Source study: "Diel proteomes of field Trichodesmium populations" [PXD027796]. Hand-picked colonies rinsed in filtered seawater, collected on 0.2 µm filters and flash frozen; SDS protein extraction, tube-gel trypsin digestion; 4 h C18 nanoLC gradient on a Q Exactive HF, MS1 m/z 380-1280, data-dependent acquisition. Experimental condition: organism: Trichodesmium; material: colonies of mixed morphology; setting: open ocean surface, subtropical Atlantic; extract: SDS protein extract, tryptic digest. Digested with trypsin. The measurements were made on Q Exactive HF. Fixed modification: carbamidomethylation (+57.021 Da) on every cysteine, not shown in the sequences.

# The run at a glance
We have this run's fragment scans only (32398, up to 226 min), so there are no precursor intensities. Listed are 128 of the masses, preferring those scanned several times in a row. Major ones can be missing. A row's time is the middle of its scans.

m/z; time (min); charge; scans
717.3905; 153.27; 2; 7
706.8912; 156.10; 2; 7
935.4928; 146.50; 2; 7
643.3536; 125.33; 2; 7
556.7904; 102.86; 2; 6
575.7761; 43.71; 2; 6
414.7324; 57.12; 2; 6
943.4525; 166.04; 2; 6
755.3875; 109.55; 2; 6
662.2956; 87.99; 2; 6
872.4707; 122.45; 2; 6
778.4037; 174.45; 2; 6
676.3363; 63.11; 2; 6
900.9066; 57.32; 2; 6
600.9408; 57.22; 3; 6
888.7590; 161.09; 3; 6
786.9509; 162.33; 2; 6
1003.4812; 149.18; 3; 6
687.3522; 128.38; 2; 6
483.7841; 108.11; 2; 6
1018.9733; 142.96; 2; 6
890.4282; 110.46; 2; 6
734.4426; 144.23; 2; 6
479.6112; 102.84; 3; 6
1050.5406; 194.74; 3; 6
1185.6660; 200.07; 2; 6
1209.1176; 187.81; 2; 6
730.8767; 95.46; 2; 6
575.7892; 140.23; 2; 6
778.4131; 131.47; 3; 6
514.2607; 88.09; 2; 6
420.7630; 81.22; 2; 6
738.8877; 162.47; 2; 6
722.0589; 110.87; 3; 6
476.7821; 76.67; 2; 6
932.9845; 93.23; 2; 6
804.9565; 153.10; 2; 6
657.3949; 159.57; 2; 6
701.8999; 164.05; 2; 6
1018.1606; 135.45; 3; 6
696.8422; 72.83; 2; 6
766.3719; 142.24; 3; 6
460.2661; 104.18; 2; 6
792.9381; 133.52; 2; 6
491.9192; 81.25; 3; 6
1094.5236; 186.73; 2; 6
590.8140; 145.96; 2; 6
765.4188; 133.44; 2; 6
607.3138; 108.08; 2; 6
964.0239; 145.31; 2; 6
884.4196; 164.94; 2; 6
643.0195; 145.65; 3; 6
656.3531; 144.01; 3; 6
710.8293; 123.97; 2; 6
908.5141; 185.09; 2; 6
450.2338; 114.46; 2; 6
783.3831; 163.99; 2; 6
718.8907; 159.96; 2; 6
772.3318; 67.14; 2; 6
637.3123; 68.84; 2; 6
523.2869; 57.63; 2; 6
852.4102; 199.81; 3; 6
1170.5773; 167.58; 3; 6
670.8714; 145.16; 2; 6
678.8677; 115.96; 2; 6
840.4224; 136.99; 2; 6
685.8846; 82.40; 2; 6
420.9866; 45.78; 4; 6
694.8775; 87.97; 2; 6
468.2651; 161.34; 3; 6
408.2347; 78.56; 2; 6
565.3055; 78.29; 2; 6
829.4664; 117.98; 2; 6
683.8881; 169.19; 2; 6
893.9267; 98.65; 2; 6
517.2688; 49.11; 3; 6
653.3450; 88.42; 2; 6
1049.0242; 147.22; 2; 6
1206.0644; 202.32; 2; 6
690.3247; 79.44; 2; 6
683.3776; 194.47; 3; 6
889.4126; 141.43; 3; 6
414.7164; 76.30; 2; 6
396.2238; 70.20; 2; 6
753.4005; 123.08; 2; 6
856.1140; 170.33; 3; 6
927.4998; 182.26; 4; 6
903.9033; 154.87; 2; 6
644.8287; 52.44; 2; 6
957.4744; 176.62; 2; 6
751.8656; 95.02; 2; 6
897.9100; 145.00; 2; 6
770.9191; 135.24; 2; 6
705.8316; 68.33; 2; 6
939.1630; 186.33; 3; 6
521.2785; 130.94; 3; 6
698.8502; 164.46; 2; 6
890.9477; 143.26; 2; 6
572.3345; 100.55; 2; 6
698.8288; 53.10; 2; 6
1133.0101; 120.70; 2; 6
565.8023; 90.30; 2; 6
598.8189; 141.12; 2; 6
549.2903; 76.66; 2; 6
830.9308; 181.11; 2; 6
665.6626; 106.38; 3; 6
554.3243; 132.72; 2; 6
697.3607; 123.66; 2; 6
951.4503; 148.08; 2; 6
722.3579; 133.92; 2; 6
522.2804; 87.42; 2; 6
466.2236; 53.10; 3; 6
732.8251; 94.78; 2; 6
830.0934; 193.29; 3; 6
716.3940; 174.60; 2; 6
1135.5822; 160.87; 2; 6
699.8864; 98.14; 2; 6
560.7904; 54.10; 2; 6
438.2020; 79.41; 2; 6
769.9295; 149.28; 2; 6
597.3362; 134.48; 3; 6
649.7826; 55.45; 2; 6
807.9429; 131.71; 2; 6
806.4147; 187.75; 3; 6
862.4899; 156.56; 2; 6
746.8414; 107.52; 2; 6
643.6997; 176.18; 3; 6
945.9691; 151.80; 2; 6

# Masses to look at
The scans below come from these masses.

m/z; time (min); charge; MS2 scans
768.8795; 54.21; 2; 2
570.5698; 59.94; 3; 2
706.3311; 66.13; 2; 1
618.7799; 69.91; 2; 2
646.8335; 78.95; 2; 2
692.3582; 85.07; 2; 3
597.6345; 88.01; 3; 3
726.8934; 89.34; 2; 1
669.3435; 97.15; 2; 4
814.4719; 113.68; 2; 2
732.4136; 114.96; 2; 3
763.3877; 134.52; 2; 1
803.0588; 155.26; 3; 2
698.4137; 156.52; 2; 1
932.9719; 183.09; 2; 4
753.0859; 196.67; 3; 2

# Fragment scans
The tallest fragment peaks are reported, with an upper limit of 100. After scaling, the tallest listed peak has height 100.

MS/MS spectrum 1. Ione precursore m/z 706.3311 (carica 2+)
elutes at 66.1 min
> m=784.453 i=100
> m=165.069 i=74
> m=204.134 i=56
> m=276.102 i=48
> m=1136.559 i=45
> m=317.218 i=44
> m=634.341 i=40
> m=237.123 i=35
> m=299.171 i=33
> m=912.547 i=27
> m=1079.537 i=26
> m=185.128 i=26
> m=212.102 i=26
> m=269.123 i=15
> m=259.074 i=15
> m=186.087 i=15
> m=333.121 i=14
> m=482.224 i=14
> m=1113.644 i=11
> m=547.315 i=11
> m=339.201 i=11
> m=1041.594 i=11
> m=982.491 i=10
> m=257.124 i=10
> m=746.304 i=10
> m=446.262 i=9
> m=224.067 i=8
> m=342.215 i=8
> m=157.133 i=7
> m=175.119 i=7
Marked peaks: y(2) +GK at 204.134; y(3) +I at 317.218; y(4) +E at 446.262; y(5) +T at 547.315; y(6) +S at 634.341; y(9) +NYA at 982.491; y(10) +P at 1079.537; y(11) +G at 1136.559; b(2) +M[+15.9949]Q at 276.102; b(3) +G at 333.121; b(2)-CH4SO at 212.102; b(2)-NH3 at 259.074; b(3)-CH4SO at 269.123; internal-QG at 186.087
Plausible peptides: {"M[+15.9949]QGPNYASTEIGK": "confident, 99%"}

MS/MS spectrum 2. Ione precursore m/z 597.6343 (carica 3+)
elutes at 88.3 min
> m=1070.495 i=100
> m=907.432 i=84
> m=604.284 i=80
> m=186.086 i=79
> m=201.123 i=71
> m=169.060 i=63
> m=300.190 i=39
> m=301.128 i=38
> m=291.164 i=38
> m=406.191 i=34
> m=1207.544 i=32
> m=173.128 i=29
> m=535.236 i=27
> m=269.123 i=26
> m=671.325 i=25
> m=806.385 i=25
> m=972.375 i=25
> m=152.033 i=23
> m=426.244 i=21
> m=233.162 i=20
Marked peaks: y(3) +GSK at 291.164; y(4) +D at 406.191; y(5) +E at 535.236; y(8) +GTL at 806.385; y(9) +T at 907.432; y(10) +Y at 1070.495; y(11) +H at 1207.544; y(11)²⁺ at 604.284; b(2) +GQ at 186.086; b(2)-NH3 at 169.060; b(3)-H2O at 269.123; internal-TV-CO at 173.128; internal-TV at 201.123; internal-TVV at 300.190; internal-HY at 301.128
Plausible peptides: {"GQTVVVHYTGTLEDGSK": "confident, 99%"}

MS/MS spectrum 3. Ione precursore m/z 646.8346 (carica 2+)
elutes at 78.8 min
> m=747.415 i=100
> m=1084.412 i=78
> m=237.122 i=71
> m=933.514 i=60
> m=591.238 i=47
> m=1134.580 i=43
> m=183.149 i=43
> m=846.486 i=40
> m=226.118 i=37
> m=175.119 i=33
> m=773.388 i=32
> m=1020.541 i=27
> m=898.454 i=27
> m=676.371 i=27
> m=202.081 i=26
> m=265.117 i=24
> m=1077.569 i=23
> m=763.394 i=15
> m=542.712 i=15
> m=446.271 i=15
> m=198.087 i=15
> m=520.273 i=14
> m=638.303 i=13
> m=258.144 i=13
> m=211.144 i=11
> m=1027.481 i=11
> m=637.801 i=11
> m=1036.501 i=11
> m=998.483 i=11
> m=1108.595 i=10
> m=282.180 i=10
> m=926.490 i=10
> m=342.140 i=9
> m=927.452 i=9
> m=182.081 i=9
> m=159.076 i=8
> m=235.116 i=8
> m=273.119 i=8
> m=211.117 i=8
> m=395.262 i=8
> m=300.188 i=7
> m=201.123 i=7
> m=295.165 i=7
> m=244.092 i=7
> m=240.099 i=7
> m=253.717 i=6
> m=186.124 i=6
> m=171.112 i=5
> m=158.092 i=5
Marked peaks: y(1) +Y at 182.081; y(2) +L at 295.165; y(4) +PQ at 520.273; y(5) +R at 676.371; y(6) +A at 747.415; y(7) +V at 846.486; y(8) +S at 933.514; y(9) +S at 1020.541; y(10) +G at 1077.569; y(11) +G at 1134.580; b(2) +AS at 159.076; b(4) +GG at 273.119; b(9) at 773.388; b(3)-H2O at 198.087; b(5)-H2O at 342.140; internal-VA at 171.112; internal-SGG at 202.081; internal-PQ at 226.118; internal-SVA at 258.144
Plausible peptides: {"ASGGSSVARPQLY": "confident, 99%"}

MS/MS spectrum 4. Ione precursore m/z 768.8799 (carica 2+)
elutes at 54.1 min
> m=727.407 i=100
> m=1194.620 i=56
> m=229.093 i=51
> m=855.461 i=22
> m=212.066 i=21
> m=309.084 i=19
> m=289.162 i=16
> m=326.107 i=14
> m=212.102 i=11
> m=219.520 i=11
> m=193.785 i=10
Marked peaks: y(2) +NR at 289.162; y(6) at 727.407; y(7) +Q at 855.461; y(10) +PNQ at 1194.620; b(2) +NN at 229.093; b(2)-NH3 at 212.066; b(3)-NH3 at 326.107; internal-NP at 212.102
Plausible peptides: {"NNNPNQQPVELNR": "probable, 90%"}

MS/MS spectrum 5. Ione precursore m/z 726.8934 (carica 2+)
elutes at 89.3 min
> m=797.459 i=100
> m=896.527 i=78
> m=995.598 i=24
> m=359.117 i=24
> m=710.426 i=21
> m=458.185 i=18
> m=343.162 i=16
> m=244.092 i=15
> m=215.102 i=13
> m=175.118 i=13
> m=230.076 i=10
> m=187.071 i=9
Marked peaks: y(1) +R at 175.118; y(6) at 710.426; y(7) +S at 797.459; y(8) +V at 896.527; y(9) +V at 995.598; b(2) +VD at 215.102; b(5) +GGE at 458.185; internal-GE at 187.071; internal-DGG at 230.076; internal-GGE at 244.092; internal-GGEV at 343.162; internal-DGGE at 359.117
Plausible peptides: {"VDGGEVVSTHIIAR": "probable, 90%"}

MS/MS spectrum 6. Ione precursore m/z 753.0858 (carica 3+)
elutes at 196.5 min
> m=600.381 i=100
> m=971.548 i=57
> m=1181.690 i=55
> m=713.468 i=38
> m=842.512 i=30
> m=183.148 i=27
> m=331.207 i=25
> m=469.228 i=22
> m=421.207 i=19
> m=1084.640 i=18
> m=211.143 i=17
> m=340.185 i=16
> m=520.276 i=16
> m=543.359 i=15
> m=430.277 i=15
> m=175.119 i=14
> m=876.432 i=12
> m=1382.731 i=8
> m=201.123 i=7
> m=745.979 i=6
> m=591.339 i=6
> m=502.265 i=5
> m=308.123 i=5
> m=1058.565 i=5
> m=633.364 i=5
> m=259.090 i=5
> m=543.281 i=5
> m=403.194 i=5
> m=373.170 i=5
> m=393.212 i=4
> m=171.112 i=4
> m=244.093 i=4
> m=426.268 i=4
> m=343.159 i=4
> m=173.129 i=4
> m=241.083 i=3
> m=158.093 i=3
Marked peaks: y(1) +R at 175.119; y(3) +GV at 331.207; y(4) +V at 430.277; y(5) +L at 543.359; y(6) +G at 600.381; y(7) +I at 713.468; y(8) +E at 842.512; y(9) +E at 971.548; y(10) +I at 1084.640; y(11) +P at 1181.690; y(11)²⁺ at 591.339; b(2) +VT at 201.123; b(4) +YG at 421.207; b(6) +IV at 633.364; b(9) +AGD at 876.432; y(1)-NH3 at 158.093; b(4)-H2O at 403.194; b(11)-H2O at 1058.565; a(2) at 173.129; a(4) at 393.212; internal-GI at 171.112; internal-PI-CO at 183.148; internal-PI at 211.143; internal-EE-H2O at 241.083; internal-AGD at 244.093; internal-EE at 259.090; internal-PIE at 340.185; internal-VAGD at 343.159; internal-GDVT at 373.170; internal-PIEE at 469.228
Plausible peptides: {"VTYGIVAGDVTPIEEIGLVGVR": "probable, 95%"}

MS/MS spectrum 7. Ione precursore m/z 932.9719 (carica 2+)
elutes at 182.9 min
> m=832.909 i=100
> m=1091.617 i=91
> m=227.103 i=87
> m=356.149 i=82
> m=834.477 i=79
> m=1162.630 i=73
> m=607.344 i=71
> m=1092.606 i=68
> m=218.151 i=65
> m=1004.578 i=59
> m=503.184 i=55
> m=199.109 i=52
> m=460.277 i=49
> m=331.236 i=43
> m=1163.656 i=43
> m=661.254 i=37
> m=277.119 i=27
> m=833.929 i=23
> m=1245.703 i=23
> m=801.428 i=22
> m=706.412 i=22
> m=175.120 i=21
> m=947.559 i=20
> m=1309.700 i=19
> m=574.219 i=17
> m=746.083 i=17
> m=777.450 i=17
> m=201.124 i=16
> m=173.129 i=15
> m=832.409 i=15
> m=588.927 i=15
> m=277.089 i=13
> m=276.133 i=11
Marked peaks: y(2) +AK at 218.151; y(3) +L at 331.236; y(4) +Q[+0.9840] at 460.277; y(5) +F at 607.344; y(6) +V at 706.412; y(7) +A at 777.450; y(8) +G at 834.477; y(9) +L at 947.559; y(10) +G at 1004.578; y(11) +S at 1091.617; y(12) +A at 1162.630; y(13) +M[+15.9949] at 1309.700; y(16)²⁺ +PEE at 832.909; b(2) +IS at 201.124; a(2) at 173.129; internal-PE-CO at 199.109; internal-PE at 227.103; internal-FQ[+0.9840] at 277.119; internal-PEE at 356.149; internal-PEEM[+15.9949] at 503.184; internal-PEEM[+15.9949]A at 574.219; internal-PEEM[+15.9949]AS at 661.254
Plausible peptides: {"ISPEEM[+15.9949]ASGLGAVFQ[+0.9840]LAK": "probable, 95%"}

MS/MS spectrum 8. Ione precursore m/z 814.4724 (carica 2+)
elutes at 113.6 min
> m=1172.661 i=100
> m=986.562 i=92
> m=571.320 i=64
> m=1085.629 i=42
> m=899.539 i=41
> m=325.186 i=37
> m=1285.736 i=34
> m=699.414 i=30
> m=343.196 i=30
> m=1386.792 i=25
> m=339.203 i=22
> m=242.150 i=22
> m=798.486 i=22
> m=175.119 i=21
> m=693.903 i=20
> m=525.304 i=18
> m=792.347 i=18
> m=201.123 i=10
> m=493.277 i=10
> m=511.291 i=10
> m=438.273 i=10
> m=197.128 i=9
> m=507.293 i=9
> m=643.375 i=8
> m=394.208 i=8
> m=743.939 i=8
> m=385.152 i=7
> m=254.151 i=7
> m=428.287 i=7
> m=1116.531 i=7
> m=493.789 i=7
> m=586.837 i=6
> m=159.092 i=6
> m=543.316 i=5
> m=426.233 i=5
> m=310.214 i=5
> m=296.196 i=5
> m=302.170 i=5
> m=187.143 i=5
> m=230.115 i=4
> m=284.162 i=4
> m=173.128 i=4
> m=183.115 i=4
Marked peaks: y(1) +R at 175.119; y(5) at 571.320; y(6) +K at 699.414; y(7) +V at 798.486; y(8) +T at 899.539; y(9) +S at 986.562; y(9)²⁺ at 493.789; y(10) +V at 1085.629; y(11) +S at 1172.661; y(11)²⁺ at 586.837; y(12) +L at 1285.736; y(12)²⁺ at 643.375; y(13) +T at 1386.792; y(13)²⁺ at 693.903; b(3) +AAV at 242.150; b(4) +T at 343.196; b(6) +LS at 543.316; b(4)-H2O at 325.186; b(5)-H2O at 438.273; b(6)-H2O at 525.304; internal-VT-CO at 173.128; internal-VT-H2O at 183.115; internal-VT at 201.123; internal-TLS-H2O at 284.162; internal-TLS at 302.170
Plausible peptides: {"AAVTLSVSTVKPLGER": "confident, 99%"}

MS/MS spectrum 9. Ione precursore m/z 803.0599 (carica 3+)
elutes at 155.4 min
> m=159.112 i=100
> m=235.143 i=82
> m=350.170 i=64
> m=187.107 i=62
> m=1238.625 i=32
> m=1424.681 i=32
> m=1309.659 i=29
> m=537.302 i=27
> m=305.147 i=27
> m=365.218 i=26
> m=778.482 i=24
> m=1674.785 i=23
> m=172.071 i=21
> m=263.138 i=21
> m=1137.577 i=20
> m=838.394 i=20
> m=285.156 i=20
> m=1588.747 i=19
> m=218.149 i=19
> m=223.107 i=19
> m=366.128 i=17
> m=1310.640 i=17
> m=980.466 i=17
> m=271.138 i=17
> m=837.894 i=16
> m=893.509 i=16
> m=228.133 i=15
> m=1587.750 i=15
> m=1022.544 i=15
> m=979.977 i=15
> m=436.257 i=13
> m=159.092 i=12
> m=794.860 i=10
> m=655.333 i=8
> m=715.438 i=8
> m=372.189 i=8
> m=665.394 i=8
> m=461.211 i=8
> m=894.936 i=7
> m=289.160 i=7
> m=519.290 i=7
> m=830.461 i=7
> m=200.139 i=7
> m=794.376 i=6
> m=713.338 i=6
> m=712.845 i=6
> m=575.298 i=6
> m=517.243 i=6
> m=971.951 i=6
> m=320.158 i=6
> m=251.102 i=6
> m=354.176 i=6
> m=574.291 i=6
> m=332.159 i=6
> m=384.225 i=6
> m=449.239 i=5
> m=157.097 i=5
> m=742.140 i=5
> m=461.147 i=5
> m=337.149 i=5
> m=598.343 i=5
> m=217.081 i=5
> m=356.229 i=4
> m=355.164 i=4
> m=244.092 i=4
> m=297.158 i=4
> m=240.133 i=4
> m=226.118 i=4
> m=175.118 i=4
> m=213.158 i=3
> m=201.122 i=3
Marked peaks: y(2) +AK at 218.149; y(3) +F at 365.218; y(4) +A at 436.257; y(5) +T at 537.302; y(6) +K at 665.394; y(7) +L at 778.482; y(8) +D at 893.509; y(9) +E at 1022.544; y(10) +D at 1137.577; y(11) +T at 1238.625; y(12) +A at 1309.659; y(12)²⁺ at 655.333; y(13) +D at 1424.681; y(13)²⁺ at 712.845; y(14) +Y at 1587.750; y(14)²⁺ at 794.376; y(15) +S at 1674.785; y(15)²⁺ at 837.894; y(18)²⁺ +GNL at 979.977; b(2) +SV at 187.107; b(3) +Y at 350.170; b(4) +V at 449.239; y(2)-H2O at 200.139; y(2)-NH3 at 201.122; y(5)-H2O at 519.290; b(3)-H2O at 332.159; a(2) at 159.112; internal-VG at 157.097; internal-GN at 172.071; internal-TD at 217.081; internal-SY-CO at 223.107; internal-NL at 228.133; internal-VY-CO at 235.143; internal-SY at 251.102; internal-VY at 263.138; internal-VGN at 271.138; internal-GNL at 285.156; internal-YVG at 320.158; internal-SYD at 366.128; internal-GNLS at 372.189; internal-VGNL at 384.225; internal-TDED at 461.147; y(15)²⁺ 13C at 838.394; y(14) 13C at 1588.747
Plausible peptides: {"SVYVGNLSYDATDEDLKTAFAK": "confident, 99%"}

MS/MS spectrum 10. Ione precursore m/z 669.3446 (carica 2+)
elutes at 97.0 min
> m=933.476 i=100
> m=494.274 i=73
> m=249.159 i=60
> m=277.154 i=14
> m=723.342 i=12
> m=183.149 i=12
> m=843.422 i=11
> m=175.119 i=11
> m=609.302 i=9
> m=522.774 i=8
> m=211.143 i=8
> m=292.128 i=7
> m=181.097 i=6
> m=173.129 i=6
Marked peaks: y(1) +R at 175.119; y(4) +GVY at 494.274; y(5) +N[+0.9840] at 609.302; y(6) +N at 723.342; y(8) +PI at 933.476; b(2) +IY at 277.154; a(2) at 249.159; internal-PI-CO at 183.149; internal-PI at 211.143; internal-YQ at 292.128
Plausible peptides: {"IYQPINN[+0.9840]GVYR": "confident, 98%"}

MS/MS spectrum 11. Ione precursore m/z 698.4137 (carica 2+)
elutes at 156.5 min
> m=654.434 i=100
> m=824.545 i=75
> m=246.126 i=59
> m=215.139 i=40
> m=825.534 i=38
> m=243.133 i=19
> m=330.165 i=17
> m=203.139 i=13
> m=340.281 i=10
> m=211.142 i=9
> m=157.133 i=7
Marked peaks: y(6) at 654.434; y(8) +GI at 824.545; b(2) +LE at 243.133; b(3) +S at 330.165; a(2) at 215.139; internal-IP at 211.142
Plausible peptides: {"LESEIGIPIVVAR": "probable, 90%"}

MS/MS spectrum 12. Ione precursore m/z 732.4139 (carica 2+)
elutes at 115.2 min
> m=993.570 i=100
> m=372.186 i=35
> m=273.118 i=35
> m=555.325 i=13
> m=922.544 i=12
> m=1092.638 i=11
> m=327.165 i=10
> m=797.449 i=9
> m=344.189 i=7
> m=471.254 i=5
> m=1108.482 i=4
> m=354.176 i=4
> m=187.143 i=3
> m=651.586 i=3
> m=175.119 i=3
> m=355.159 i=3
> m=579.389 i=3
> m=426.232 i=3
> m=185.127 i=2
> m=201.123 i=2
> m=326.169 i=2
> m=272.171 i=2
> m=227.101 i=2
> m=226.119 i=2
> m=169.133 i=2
Marked peaks: y(1) +R at 175.119; y(2) +P at 272.171; y(5) +PVS at 555.325; y(7) +IE at 797.449; y(9) +PV at 993.570; y(10) +V at 1092.638; b(3) +SGQ at 273.118; b(4) +V at 372.186; b(5) +V at 471.254; b(4)-H2O at 354.176; b(4)-NH3 at 355.159; a(4) at 344.189; internal-EP at 227.101; internal-EPV at 326.169
Plausible peptides: {"SGQVVPVIEPVSPR": "confident, 99%"}

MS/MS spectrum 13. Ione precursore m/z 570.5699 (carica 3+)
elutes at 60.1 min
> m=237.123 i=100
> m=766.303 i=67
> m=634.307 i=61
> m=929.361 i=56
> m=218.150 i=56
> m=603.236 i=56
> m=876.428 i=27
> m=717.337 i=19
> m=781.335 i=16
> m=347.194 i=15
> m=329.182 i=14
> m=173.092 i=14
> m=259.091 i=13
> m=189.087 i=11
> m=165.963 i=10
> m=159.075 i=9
Marked peaks: y(2) +AK at 218.150; y(3) +E at 347.194; y(6) +SAE at 634.307; y(7) +M[+15.9949] at 781.335; b(5) at 603.236; b(6) +Y at 766.303; b(7) +Y at 929.361; y(3)-H2O at 329.182; y(7)-CH4SO at 717.337; a(2) at 189.087; internal-SA at 159.075; internal-EE at 259.091
Plausible peptides: {"DTDRDYYM[+15.9949]SAEEAK": "probable, 90%"}

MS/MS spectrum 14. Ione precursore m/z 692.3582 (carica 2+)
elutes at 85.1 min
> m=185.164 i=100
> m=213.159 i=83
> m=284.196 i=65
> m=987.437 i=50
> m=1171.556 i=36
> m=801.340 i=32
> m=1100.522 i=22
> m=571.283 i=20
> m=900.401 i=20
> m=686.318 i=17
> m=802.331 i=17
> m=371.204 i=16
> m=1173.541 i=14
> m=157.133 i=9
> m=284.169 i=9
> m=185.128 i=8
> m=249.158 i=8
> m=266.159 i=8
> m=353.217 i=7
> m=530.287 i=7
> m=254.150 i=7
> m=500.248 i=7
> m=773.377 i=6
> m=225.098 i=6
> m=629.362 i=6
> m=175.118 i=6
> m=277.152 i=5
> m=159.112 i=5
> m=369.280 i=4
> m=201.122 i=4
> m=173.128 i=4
Marked peaks: y(2) +HK at 284.169; y(3) +S at 371.204; y(4) +E at 500.248; y(5) +A at 571.283; y(6) +D at 686.318; y(7) +D at 801.340; y(8) +V at 900.401; y(9) +S at 987.437; y(10) +L at 1100.522; y(11) +A at 1171.556; b(2) +VI at 213.159; b(3) +A at 284.196; y(2)-H2O at 266.159; a(2) at 185.164; internal-IA-CO at 157.133; internal-LS-CO at 173.128; internal-IA at 185.128; internal-LS at 201.122; internal-SH at 225.098
Plausible peptides: {"VIALSVDDAESHK": "likely, 80%", "VLALSVDDAESHK": "unlikely, 15%"}
I/L variants: identical fragment masses.

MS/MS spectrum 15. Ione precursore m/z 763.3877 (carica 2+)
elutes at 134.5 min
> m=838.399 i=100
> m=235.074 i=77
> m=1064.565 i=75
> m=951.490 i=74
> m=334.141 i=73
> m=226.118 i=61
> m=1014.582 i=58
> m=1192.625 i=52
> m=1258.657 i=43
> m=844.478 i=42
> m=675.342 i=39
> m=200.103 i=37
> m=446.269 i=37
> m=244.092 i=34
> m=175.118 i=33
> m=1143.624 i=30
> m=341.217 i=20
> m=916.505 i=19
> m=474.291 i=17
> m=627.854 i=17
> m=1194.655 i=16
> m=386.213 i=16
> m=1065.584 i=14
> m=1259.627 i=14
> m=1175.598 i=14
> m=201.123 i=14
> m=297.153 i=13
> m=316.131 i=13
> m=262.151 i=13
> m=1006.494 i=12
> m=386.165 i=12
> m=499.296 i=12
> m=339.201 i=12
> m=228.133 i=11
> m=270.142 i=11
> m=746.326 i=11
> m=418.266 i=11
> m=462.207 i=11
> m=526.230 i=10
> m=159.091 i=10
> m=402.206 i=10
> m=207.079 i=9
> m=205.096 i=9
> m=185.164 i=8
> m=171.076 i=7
Marked peaks: y(1) +R at 175.118; y(2) +S at 262.151; y(4) +AL at 446.269; y(6) +ND at 675.342; y(7) +Y at 838.399; y(8) +L at 951.490; y(9) +L at 1064.565; y(10) +Q at 1192.625; b(2) +M[+15.9949]S at 235.074; b(3) +V at 334.141; b(4) +Q at 462.207; y(10)-NH3 at 1175.598; b(2)-CH4SO at 171.076; b(3)-CH4SO at 270.142; b(3)-H2O at 316.131; a(2) at 207.079; internal-LS at 201.123; internal-VQ at 228.133; internal-VQL at 341.217
Plausible peptides: {"M[+15.9949]SVQLLYNDALSR": "confident, 99%"}

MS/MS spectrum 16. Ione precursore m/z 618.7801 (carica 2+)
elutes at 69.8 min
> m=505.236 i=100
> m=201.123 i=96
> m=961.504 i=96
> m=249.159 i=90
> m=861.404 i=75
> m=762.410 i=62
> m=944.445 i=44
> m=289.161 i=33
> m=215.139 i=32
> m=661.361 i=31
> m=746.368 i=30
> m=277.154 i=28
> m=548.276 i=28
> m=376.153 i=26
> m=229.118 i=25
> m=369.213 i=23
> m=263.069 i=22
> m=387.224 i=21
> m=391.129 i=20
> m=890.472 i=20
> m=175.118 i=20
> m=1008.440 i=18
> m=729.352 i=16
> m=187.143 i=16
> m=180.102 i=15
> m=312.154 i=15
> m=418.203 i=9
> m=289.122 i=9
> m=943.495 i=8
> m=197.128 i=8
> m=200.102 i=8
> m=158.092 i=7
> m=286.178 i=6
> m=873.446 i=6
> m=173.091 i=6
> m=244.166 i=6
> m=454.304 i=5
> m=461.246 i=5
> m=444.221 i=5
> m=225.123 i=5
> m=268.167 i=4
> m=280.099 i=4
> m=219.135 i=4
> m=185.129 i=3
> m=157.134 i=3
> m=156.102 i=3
Marked peaks: y(1) +R at 175.118; y(3) +GG at 289.161; y(4) +E at 418.203; y(5) +S at 505.236; y(8) +DQI at 861.404; y(9) +M[+15.9949] at 1008.440; b(2) +DI at 229.118; b(3) +M[+15.9949] at 376.153; y(1)-NH3 at 158.092; y(7)-NH3 at 729.352; y(9)-CH4SO at 944.445; b(3)-CH4SO at 312.154; a(2) at 201.123; internal-M[+15.9949]D at 263.069; internal-M[+15.9949]DQ at 391.129
Plausible peptides: {"DIM[+15.9949]DQISEGGR": "confident, 99%"}

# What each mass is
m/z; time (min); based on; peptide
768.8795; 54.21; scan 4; NNNPNQQPVELNR
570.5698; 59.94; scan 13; DTDRDYYM[+15.9949]SAEEAK
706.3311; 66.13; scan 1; M[+15.9949]QGPNYASTEIGK
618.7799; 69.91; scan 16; DIM[+15.9949]DQISEGGR
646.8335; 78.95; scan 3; ASGGSSVARPQLY
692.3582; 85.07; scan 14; VIALSVDDAESHK (I or L uncertain)
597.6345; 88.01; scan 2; GQTVVVHYTGTLEDGSK
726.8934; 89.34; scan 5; VDGGEVVSTHIIAR
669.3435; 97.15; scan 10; IYQPINN[+0.9840]GVYR
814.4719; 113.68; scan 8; AAVTLSVSTVKPLGER
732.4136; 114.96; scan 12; SGQVVPVIEPVSPR
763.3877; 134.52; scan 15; M[+15.9949]SVQLLYNDALSR
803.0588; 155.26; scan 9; SVYVGNLSYDATDEDLKTAFAK
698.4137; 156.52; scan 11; LESEIGIPIVVAR
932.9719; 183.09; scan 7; ISPEEM[+15.9949]ASGLGAVFQ[+0.9840]LAK
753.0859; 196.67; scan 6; VTYGIVAGDVTPIEEIGLVGVR